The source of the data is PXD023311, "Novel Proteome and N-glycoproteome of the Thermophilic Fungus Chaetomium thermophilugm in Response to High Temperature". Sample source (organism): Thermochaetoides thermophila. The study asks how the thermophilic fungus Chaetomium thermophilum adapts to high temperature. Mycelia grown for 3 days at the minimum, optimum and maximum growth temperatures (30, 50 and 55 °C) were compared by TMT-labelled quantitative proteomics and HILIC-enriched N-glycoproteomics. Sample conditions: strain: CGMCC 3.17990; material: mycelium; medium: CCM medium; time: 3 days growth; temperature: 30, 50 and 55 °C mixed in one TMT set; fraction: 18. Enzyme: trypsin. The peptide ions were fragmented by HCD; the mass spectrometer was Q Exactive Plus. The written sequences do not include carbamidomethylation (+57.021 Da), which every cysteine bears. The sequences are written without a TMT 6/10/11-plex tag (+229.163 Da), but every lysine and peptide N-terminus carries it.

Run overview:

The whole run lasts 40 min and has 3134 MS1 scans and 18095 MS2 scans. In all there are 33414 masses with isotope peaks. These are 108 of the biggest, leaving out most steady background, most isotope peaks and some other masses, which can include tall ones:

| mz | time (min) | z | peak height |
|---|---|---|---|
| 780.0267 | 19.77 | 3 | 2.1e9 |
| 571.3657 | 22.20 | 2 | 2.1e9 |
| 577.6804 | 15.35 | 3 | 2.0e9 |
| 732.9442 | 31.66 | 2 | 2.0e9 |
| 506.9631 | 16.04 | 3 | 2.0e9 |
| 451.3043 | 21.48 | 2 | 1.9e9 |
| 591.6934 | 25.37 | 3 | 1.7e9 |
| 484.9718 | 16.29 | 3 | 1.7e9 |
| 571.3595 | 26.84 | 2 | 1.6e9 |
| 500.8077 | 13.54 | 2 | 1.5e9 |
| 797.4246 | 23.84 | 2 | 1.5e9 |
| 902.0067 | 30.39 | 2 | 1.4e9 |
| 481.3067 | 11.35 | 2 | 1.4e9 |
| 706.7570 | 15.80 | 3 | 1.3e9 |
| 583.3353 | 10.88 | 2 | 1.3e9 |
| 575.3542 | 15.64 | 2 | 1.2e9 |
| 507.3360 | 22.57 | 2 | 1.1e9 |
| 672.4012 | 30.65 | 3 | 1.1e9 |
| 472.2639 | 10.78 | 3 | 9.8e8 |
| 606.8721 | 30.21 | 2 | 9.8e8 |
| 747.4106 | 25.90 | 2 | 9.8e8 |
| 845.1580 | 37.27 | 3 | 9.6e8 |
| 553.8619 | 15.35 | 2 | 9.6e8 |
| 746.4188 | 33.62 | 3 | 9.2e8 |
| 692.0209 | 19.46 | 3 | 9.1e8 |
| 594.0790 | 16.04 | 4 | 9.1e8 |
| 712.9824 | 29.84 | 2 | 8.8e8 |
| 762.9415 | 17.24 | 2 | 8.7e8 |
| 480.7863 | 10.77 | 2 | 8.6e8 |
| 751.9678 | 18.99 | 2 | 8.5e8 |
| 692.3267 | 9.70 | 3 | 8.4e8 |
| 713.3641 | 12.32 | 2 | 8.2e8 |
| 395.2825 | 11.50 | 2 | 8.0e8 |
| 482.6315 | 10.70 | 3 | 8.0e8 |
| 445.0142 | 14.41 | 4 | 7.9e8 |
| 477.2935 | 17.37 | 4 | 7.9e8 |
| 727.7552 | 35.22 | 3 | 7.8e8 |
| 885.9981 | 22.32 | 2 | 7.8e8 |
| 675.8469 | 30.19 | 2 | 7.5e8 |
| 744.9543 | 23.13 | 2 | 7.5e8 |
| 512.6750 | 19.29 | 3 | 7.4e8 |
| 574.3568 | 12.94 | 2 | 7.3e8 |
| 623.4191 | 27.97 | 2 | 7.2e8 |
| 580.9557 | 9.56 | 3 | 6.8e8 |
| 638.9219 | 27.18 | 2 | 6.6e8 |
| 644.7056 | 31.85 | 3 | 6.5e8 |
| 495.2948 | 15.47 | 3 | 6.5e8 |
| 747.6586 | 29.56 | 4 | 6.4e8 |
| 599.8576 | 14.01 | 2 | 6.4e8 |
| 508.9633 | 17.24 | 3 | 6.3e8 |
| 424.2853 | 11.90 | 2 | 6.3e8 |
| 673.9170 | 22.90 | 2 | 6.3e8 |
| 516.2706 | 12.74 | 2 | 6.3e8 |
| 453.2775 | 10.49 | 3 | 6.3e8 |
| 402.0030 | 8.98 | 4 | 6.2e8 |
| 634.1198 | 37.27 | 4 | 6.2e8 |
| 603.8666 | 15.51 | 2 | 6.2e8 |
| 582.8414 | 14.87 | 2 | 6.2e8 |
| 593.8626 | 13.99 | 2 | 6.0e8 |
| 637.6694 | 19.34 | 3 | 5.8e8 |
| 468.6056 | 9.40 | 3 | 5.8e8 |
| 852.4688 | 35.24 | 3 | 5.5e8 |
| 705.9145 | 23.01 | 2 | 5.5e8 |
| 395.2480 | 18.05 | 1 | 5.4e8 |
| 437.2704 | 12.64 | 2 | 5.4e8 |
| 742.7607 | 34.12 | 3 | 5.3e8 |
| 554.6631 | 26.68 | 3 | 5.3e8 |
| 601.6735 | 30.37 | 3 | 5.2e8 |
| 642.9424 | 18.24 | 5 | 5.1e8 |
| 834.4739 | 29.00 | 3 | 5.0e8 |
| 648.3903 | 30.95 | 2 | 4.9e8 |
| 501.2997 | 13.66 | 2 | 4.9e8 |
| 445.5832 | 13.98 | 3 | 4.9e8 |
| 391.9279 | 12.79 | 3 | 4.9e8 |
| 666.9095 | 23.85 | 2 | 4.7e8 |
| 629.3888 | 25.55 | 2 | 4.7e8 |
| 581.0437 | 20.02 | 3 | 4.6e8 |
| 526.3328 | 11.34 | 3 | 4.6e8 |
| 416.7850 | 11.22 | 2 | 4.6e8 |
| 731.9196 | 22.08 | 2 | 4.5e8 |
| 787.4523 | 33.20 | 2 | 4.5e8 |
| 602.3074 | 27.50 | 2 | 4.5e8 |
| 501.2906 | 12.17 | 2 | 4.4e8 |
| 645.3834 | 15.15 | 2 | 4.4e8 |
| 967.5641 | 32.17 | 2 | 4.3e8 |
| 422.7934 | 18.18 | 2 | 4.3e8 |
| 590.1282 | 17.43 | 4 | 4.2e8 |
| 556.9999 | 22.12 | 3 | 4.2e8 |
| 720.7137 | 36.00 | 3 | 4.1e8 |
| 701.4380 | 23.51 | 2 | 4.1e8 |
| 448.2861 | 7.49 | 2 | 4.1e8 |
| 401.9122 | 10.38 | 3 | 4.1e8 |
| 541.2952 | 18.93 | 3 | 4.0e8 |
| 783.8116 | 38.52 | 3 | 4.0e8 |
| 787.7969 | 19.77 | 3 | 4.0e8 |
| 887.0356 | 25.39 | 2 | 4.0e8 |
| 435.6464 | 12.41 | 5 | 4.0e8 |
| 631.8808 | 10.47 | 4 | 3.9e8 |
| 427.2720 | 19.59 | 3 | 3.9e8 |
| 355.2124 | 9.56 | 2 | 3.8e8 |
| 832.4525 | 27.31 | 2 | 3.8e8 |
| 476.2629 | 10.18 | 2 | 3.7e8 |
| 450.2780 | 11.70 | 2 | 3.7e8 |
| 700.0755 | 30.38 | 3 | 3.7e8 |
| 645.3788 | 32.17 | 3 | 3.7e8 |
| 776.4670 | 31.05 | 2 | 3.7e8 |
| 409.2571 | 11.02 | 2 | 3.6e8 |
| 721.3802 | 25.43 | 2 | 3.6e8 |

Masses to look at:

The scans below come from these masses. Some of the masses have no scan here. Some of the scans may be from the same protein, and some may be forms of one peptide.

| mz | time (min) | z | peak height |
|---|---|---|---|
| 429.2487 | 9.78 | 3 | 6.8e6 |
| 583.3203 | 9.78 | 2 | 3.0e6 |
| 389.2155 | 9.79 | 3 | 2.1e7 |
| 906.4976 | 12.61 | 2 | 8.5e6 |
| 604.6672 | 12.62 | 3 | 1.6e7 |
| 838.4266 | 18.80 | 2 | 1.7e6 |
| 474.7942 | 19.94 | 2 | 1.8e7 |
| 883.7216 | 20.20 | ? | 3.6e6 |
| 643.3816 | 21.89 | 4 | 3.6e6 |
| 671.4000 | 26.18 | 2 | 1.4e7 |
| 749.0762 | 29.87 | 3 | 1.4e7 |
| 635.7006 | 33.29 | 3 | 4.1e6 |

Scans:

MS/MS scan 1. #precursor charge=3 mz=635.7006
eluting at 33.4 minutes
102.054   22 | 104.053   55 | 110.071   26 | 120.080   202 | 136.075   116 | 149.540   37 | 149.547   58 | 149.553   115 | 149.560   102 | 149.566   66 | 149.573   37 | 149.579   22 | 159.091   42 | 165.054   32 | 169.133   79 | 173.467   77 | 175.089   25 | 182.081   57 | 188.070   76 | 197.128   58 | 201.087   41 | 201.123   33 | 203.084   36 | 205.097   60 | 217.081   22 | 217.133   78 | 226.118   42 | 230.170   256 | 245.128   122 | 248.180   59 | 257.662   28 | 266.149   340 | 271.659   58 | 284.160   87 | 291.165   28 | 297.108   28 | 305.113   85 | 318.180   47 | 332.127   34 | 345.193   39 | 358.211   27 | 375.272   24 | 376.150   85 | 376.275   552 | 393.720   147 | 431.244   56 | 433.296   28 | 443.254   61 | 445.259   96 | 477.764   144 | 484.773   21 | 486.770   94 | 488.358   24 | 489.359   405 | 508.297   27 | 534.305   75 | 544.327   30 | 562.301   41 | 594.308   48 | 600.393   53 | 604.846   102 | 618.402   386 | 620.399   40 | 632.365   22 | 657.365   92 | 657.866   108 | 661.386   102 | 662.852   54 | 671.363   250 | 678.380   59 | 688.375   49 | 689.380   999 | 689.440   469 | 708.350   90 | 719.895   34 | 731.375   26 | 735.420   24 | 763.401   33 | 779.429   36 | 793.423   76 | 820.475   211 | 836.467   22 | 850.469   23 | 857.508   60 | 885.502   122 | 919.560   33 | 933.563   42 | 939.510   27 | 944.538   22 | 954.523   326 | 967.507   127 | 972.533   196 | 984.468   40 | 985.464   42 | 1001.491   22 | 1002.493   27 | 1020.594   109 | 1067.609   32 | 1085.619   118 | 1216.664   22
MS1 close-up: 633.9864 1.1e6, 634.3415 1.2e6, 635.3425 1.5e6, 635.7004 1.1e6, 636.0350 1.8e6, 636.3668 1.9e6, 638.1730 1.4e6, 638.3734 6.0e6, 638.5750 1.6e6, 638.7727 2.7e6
Putative peptide: QSPFPVSLMAEIK
Confidence in the match: near certain
From: Multifunctional tryptophan biosynthesis protein (CTHT_0070860, G0SFH6, Chaetomium thermophilum)
Ion assignments: 102.054 [imm E], 104.053 [imm M], 120.080 [imm F], 169.133 [int PV-28], 175.089 [int MA-28], 197.128 [int PV], 201.087 [int AE], 201.123 [int SL], 203.084 [int MA], 217.133 [int PF-28], 230.170 [intact tag], 245.128 [int PF], 266.149 [int PVS-18], 284.160 [int PVS], 332.127 [int MAE], 376.275 [y1], 445.259 [b2], 489.359 [y2], 600.393 [y3-18], 618.402 [y3], 661.386 [a4], 671.363 [b4-18], 689.380 [b4], 689.440 [y4], 820.475 [y5], 857.508 [a6], 885.502 [b6], 933.563 [y6], 944.538 [a7], 954.523 [b7-18], 972.533 [b7], 1020.594 [y7], 1067.609 [b8-18], 1085.619 [b8], 1216.664 [b9]

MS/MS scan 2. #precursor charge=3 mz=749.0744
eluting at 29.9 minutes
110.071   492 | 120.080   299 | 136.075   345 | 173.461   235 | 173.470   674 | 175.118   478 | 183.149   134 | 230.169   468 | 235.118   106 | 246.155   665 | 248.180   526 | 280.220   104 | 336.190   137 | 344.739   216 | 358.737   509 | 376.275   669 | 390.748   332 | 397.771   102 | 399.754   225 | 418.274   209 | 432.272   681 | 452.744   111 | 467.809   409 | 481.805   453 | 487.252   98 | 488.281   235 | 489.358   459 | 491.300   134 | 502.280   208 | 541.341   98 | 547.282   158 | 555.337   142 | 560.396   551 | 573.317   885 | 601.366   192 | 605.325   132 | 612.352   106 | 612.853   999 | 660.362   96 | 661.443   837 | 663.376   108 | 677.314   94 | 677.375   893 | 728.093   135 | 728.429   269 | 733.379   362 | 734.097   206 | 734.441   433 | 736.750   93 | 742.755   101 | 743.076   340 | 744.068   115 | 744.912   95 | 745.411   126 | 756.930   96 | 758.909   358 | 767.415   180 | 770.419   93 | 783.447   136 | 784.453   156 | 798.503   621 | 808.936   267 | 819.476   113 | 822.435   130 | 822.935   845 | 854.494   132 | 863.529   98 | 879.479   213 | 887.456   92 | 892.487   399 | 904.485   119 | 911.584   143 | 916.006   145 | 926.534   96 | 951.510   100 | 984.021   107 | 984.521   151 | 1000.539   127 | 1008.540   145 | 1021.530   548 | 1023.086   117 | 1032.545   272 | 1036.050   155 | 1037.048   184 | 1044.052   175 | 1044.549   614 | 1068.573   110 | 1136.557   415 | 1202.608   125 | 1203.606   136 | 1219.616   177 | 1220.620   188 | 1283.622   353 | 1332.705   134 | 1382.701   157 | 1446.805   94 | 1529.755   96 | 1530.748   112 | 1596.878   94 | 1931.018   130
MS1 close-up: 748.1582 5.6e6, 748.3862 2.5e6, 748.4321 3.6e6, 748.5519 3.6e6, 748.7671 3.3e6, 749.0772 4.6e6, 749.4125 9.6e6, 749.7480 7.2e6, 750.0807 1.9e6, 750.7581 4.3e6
Putative peptide: KEFVFDEYQILEAR
Confidence in the match: very likely
From: Multifunctional tryptophan biosynthesis protein (CTHT_0070860, G0SFH6, Chaetomium thermophilum)
Ion assignments: 120.080 [imm F], 136.075 [imm Y], 175.118 [y1], 230.169 [intact tag], 246.155 [y2], 358.737 [b2^2], 432.272 [b3^2], 481.805 [b4^2], 488.281 [y4], 555.337 [b5^2], 601.366 [y5], 612.853 [b6^2], 677.375 [b7^2], 743.076 [prec-18^3], 758.909 [b8^2], 822.935 [b9^2], 863.529 [b3], 879.479 [b10^2], 892.487 [y7], 1000.539 [b12^2], 1021.530 [y8], 1036.050 [b13^2], 1136.557 [y9], 1283.622 [y10], 1382.701 [y11], 1529.755 [y12], 1530.748 [y12 iso1]

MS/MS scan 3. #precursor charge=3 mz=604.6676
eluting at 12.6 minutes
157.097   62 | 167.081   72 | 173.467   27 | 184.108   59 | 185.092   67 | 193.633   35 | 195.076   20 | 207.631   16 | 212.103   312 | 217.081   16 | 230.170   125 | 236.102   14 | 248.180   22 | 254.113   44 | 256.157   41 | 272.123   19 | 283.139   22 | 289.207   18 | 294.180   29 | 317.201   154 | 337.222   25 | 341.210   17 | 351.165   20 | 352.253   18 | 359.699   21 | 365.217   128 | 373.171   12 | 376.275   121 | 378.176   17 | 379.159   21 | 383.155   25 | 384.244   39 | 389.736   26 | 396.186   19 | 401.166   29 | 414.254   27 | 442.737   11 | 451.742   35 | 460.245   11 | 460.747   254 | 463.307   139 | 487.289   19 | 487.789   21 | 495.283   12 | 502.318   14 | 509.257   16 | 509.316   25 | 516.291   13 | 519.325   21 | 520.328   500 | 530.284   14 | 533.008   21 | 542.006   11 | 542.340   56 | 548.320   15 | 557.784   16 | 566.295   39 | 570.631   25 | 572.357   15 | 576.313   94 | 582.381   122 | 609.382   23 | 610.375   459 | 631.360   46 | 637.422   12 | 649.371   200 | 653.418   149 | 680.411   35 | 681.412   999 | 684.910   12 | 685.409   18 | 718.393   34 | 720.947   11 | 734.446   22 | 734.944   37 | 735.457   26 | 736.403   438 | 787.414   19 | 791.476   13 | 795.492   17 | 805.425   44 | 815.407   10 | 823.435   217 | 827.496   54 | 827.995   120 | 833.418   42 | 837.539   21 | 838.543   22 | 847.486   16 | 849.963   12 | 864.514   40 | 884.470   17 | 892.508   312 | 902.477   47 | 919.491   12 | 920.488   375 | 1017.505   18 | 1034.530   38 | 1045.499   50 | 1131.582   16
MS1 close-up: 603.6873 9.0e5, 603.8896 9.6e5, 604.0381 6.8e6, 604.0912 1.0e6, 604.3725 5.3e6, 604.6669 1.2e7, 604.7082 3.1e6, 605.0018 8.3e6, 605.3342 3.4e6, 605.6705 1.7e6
Putative peptide: SPPVAPNPSSEGSK
Confidence in the match: near certain
From: Multifunctional tryptophan biosynthesis protein (CTHT_0070860, G0SFH6, Chaetomium thermophilum)
Ion assignments: 157.097 [int PS-28], 167.081 [int PS-18], 184.108 [int PN-28], 185.092 [int PS], 212.103 [int PN], 217.081 [int SE], 230.170 [intact tag], 254.113 [int PSS-18], 272.123 [int PSS], 283.139 [int APN], 289.207 [a1], 294.180 [int PPV], 317.201 [b1], 359.699 [y5-18^2], 365.217 [int PPVA], 376.275 [y1], 396.186 [int PNPS], 401.166 [int PSSE], 414.254 [b2], 451.742 [y7-18^2], 460.747 [y7^2], 463.307 [y2], 502.318 [y3-18], 509.257 [y8-17^2], 520.328 [y3], 557.784 [y9-17^2], 566.295 [y9^2], 576.313 [int PPVAPN], 582.381 [a4], 610.375 [b4], 631.360 [y4-18], 649.371 [y4], 653.418 [a5], 681.412 [b5], 718.393 [y5-18], 736.403 [y5], 805.425 [y6-18], 823.435 [y6], 864.514 [a7], 892.508 [b7], 902.477 [y7-18], 920.488 [y7], 1017.505 [y8-17], 1034.530 [y8], 1131.582 [y9]

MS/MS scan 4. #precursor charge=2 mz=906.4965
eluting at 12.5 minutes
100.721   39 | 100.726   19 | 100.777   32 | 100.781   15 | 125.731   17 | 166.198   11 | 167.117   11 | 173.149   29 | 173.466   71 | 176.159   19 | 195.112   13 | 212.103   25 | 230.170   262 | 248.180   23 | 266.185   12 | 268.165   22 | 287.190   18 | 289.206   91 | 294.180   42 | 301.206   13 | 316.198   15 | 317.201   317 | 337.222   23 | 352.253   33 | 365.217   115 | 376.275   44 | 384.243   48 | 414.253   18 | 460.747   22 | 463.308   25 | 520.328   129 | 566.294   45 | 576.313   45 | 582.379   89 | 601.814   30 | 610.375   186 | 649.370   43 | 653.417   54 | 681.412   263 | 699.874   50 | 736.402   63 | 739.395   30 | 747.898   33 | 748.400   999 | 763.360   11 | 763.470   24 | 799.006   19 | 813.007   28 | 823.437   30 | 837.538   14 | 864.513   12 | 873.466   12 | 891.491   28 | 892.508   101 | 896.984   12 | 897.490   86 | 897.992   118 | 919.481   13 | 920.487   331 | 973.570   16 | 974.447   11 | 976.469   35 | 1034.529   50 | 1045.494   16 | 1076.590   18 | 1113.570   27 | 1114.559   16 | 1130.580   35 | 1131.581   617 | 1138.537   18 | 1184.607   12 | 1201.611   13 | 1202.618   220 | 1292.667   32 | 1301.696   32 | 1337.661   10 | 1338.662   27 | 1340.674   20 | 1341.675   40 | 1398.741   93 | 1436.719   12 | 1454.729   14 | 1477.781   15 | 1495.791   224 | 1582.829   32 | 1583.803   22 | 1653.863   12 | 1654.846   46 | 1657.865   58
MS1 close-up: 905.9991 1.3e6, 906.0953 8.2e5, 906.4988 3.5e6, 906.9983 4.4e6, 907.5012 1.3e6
Same neutral mass as scan 3, at another charge and at about the same time. The peaks in common include that scan's y4, y5, y6, y7, y7^2, y8, y9 and y9^2.
Putative peptide: SPPVAPNPSSEGSK
Confidence in the match: near certain
From: Multifunctional tryptophan biosynthesis protein (CTHT_0070860, G0SFH6, Chaetomium thermophilum)
Ion assignments: 167.117 [int PP-28], 195.112 [int PP], 212.103 [int PN], 230.170 [intact tag], 268.165 [int PVA], 289.206 [a1], 294.180 [int PPV], 317.201 [b1], 365.217 [int PPVA], 376.275 [y1], 414.253 [b2], 460.747 [y7^2], 463.308 [y2], 520.328 [y3], 566.294 [y9^2], 576.313 [int PPVAPN], 582.379 [a4], 601.814 [y10^2], 610.375 [b4], 649.370 [y4], 653.417 [a5], 681.412 [b5], 699.874 [y12^2], 736.402 [y5], 739.395 [y13-18^2], 748.400 [y13^2], 823.437 [y6], 864.513 [a7], 892.508 [b7], 897.490 [prec-18^2], 897.992 [prec-17^2], 920.487 [y7], 1034.529 [y8], 1076.590 [b9], 1113.570 [y9-18], 1114.559 [y9-17], 1131.581 [y9], 1184.607 [y10-18], 1202.618 [y10], 1292.667 [b11], 1301.696 [y11], 1398.741 [y12], 1436.719 [b13], 1477.781 [y13-18], 1495.791 [y13]

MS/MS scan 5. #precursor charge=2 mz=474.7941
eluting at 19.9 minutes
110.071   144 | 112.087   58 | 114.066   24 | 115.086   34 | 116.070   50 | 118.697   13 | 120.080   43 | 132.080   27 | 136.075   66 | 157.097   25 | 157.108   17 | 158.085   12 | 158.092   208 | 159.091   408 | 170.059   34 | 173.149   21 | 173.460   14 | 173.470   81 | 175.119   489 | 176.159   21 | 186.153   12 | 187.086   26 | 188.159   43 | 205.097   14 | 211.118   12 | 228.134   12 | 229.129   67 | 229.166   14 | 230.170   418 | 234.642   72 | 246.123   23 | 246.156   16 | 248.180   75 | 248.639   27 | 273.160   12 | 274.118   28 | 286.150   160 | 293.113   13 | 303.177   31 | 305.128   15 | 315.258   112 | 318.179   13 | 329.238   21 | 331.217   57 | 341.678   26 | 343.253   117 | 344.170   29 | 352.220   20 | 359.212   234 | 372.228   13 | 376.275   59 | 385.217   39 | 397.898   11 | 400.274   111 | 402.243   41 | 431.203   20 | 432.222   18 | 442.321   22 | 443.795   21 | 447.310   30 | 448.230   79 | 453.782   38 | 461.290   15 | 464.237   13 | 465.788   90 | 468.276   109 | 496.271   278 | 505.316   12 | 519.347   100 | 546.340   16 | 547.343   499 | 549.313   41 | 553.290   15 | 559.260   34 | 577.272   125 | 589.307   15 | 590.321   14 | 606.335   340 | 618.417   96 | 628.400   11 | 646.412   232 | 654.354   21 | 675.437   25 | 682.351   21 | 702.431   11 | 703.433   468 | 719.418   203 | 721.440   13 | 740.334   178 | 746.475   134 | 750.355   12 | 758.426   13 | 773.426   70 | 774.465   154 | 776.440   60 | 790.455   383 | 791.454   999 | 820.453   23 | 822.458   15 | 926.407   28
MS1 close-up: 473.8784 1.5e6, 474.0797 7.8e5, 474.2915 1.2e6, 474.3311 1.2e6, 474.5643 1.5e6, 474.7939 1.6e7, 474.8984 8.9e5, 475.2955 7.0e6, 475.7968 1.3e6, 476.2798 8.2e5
Putative peptide: LGFVGAR
Confidence in the match: near certain
From: Threonine dehydratase (CTHT_0048140, G0SAX5, Chaetomium thermophilum)
Ion assignments: 112.087 [imm R-17], 120.080 [imm F], 157.108 [y1-18], 158.092 [y1-17], 175.119 [y1], 228.134 [int VGA], 229.129 [y2-17], 230.170 [intact tag], 246.156 [y2], 286.150 [y3-17], 303.177 [y3], 315.258 [a1], 343.253 [b1], 385.217 [y4-17], 400.274 [b2], 402.243 [y4], 465.788 [prec-18^2], 519.347 [a3], 547.343 [b3], 549.313 [y5], 589.307 [y6-17], 606.335 [y6], 618.417 [a4], 628.400 [b4-18], 646.412 [b4], 675.437 [a5], 703.433 [b5], 746.475 [a6], 774.465 [b6]

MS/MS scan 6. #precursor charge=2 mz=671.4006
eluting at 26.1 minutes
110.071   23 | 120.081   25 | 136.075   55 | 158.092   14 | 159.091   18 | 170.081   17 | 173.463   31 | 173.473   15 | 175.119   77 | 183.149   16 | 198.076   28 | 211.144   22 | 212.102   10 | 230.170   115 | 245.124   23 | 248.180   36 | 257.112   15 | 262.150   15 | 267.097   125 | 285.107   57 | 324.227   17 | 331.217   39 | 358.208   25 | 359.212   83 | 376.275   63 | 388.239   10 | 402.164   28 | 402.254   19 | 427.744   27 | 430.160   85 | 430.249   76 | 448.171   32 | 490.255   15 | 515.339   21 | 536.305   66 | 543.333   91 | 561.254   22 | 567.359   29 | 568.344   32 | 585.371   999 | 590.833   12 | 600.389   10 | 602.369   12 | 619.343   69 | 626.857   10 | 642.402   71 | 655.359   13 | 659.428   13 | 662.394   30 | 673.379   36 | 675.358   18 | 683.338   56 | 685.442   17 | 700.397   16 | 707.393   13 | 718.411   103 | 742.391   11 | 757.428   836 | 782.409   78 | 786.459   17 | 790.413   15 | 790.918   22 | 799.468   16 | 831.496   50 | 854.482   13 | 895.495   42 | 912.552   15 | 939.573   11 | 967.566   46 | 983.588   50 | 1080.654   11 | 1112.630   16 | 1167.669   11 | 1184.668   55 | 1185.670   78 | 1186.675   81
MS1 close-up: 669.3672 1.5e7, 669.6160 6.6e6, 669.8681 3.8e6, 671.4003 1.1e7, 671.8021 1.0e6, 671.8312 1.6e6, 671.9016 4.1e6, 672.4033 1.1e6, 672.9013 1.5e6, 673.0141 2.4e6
Putative peptide: EALVDPLLSR
Confidence in the match: near certain
From: RNA helicase (CTHT_0002590, G0RZD6, Chaetomium thermophilum)
Ion assignments: 158.092 [y1-17], 175.119 [y1], 183.149 [int PL-28], 211.144 [int PL], 230.170 [intact tag], 245.124 [y2-17], 262.150 [y2], 324.227 [int PLL], 331.217 [a1], 358.208 [y3-17], 359.212 [b1], 402.254 [a2], 430.249 [b2], 515.339 [a3], 543.333 [b3], 567.359 [y5-18], 568.344 [y5-17], 585.371 [y5], 642.402 [b4], 662.394 [prec-18^2], 700.397 [y6], 757.428 [b5], 799.468 [y7], 854.482 [b6], 912.552 [y8], 939.573 [a7], 967.566 [b7], 983.588 [y9], 1080.654 [b8]

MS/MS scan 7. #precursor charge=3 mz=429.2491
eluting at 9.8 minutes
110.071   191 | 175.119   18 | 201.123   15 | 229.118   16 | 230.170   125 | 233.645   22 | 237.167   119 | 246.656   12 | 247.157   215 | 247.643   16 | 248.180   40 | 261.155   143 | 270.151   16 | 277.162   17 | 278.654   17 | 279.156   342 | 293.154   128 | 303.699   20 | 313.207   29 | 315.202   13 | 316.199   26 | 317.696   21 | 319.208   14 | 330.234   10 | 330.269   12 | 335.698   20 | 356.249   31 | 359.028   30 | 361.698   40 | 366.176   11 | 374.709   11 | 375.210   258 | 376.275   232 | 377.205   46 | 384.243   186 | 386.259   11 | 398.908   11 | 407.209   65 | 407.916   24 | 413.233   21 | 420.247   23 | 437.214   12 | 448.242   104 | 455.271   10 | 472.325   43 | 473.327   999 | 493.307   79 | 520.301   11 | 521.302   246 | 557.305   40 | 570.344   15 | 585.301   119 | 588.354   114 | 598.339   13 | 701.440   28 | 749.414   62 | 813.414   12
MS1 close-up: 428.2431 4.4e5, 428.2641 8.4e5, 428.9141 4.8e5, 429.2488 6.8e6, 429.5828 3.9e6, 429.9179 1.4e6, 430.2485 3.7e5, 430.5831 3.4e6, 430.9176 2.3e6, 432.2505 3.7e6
Putative peptide: M[+15.9949]AHLDPK
Confidence in the match: near certain
From: Threonine dehydratase (CTHT_0048140, G0SAX5, Chaetomium thermophilum)
Ion assignments: 110.071 [imm H], 201.123 [int LD-28], 229.118 [int LD], 230.170 [intact tag], 237.167 [y2^2], 293.154 [b3^2], 366.176 [int HLD], 376.275 [y1], 377.205 [b1], 384.243 [b2-64], 407.209 [b5^2], 407.916 [prec-64^3], 420.247 [a2], 437.214 [int AHLD], 448.242 [b2], 455.271 [y6^2], 473.327 [y2], 521.302 [b3-64], 557.305 [a3], 570.344 [y3-18], 585.301 [b3], 588.354 [y3], 701.440 [y4], 749.414 [b5-64], 813.414 [b5]

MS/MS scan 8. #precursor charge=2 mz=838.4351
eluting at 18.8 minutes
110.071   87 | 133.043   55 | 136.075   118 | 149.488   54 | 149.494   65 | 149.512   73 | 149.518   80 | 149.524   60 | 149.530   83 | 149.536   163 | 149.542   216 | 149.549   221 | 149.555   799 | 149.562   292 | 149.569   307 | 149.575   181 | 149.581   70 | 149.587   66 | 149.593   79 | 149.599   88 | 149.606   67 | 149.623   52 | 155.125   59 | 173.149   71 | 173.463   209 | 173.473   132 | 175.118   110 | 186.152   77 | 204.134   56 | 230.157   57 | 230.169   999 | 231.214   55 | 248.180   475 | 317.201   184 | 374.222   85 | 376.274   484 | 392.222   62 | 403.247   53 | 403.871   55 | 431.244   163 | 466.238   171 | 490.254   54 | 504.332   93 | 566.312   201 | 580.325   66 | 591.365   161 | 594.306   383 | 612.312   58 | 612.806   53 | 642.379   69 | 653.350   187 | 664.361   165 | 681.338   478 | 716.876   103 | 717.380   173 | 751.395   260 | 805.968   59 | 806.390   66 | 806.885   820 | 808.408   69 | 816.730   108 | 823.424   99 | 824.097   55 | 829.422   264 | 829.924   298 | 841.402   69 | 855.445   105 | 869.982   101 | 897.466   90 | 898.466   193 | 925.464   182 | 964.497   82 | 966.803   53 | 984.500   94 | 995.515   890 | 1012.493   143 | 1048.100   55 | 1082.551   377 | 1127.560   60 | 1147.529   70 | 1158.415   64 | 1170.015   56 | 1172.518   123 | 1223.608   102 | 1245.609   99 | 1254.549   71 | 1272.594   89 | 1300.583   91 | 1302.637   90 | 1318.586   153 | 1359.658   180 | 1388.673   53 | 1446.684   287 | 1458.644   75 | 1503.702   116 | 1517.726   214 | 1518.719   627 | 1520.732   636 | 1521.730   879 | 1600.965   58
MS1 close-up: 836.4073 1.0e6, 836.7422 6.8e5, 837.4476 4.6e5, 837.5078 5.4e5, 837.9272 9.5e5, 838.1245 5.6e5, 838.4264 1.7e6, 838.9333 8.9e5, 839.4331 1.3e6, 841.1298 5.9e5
Putative peptide: SGGYSPFSCQK
Confidence in the match: very likely
From: DNA primase large subunit (CTHT_0068380, G0SH20, Chaetomium thermophilum)
Ion assignments: 133.043 [imm C(cam)], 136.075 [imm Y], 230.169 [intact tag], 317.201 [b1], 374.222 [b2], 376.274 [y1], 403.247 [a3], 431.244 [b3], 504.332 [y2], 566.312 [a4], 594.306 [b4], 664.361 [y3], 681.338 [b5], 751.395 [y4], 829.422 [prec-18^2], 829.924 [prec-17^2], 897.466 [a7], 898.466 [y5], 925.464 [b7], 984.500 [a8], 995.515 [y6], 1012.493 [b8], 1082.551 [y7], 1172.518 [b9], 1245.609 [y8], 1300.583 [b10], 1302.637 [y9], 1359.658 [y10]

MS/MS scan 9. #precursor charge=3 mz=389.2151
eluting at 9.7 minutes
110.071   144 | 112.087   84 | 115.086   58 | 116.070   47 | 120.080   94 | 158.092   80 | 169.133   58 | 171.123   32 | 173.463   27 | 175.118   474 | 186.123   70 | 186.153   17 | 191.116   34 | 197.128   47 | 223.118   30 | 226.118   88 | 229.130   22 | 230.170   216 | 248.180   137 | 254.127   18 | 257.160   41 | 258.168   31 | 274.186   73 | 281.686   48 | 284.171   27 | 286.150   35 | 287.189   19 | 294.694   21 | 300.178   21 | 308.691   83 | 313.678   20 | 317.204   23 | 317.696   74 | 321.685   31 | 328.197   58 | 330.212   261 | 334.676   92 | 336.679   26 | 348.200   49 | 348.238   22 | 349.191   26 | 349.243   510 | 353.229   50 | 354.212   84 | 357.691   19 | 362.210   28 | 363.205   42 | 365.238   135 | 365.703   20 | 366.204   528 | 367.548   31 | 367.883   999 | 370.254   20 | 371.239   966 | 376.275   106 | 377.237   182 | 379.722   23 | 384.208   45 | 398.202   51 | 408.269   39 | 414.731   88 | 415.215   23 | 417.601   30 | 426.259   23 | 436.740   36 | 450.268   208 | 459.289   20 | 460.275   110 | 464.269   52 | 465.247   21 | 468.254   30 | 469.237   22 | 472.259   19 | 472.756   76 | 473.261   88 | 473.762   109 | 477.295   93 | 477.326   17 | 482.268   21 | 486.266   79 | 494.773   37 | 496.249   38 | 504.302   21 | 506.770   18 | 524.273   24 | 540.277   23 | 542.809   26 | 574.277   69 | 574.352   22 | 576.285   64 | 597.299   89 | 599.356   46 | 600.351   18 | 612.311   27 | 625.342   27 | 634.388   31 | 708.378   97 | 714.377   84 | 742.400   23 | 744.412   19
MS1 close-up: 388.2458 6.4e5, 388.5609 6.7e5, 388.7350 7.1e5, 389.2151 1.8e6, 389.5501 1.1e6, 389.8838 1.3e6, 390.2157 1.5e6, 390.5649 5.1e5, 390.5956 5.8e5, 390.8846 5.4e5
Putative peptide: FM[+15.9949]RDPVR
Confidence in the match: near certain
From: ATP-dependent RNA helicase eIF4A (CTHT_0067210, G0SGQ7, Chaetomium thermophilum)
Ion assignments: 112.087 [imm R-17], 120.080 [imm F], 158.092 [y1-17], 175.118 [y1], 186.123 [y3^2], 230.170 [intact tag], 257.160 [y2-17], 274.186 [y2], 321.685 [y5^2], 349.243 [a1], 353.229 [y3-18], 354.212 [y3-17], 367.883 [prec-64^3], 371.239 [y3], 377.237 [b1], 398.202 [b4^2], 460.275 [b2-64], 468.254 [y4-18], 469.237 [y4-17], 486.266 [y4], 524.273 [b2], 625.342 [y5-17]

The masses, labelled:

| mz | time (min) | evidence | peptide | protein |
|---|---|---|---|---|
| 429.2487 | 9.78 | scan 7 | M[+15.9949]AHLDPK | Threonine dehydratase (G0SAX5) |
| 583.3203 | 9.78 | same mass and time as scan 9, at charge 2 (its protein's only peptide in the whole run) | FM[+15.9949]RDPVR | ATP-dependent RNA helicase eIF4A (G0SGQ7) (rests on one peptide) |
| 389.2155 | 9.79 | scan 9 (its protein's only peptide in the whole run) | FM[+15.9949]RDPVR | ATP-dependent RNA helicase eIF4A (G0SGQ7) (rests on one peptide) |
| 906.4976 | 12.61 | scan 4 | SPPVAPNPSSEGSK | Multifunctional tryptophan biosynthesis protein (G0SFH6) |
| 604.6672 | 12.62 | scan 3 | SPPVAPNPSSEGSK | Multifunctional tryptophan biosynthesis protein (G0SFH6) |
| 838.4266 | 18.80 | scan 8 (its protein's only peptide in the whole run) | SGGYSPFSCQK | DNA primase large subunit (G0SH20) (rests on one peptide) |
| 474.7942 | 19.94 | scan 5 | LGFVGAR | Threonine dehydratase (G0SAX5) |
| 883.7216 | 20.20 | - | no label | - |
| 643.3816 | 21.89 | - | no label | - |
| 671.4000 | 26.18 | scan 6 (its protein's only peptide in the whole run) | EALVDPLLSR | RNA helicase (G0RZD6) (rests on one peptide) |
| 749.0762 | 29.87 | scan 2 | KEFVFDEYQILEAR | Multifunctional tryptophan biosynthesis protein (G0SFH6) |
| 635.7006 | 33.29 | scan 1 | QSPFPVSLMAEIK | Multifunctional tryptophan biosynthesis protein (G0SFH6) |

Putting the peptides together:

- Scans 1, 2, 3 and 4: 3 peptides of Multifunctional tryptophan biosynthesis protein (CTHT_0070860, G0SFH6, Chaetomium thermophilum). These scans cover residues 293-305, 370-383 and 584-597 of its 775 residues.
- Scans 5 and 7: 2 peptides of Threonine dehydratase (CTHT_0048140, G0SAX5, Chaetomium thermophilum). These scans cover residues 130-136 and 388-394 of its 583 residues.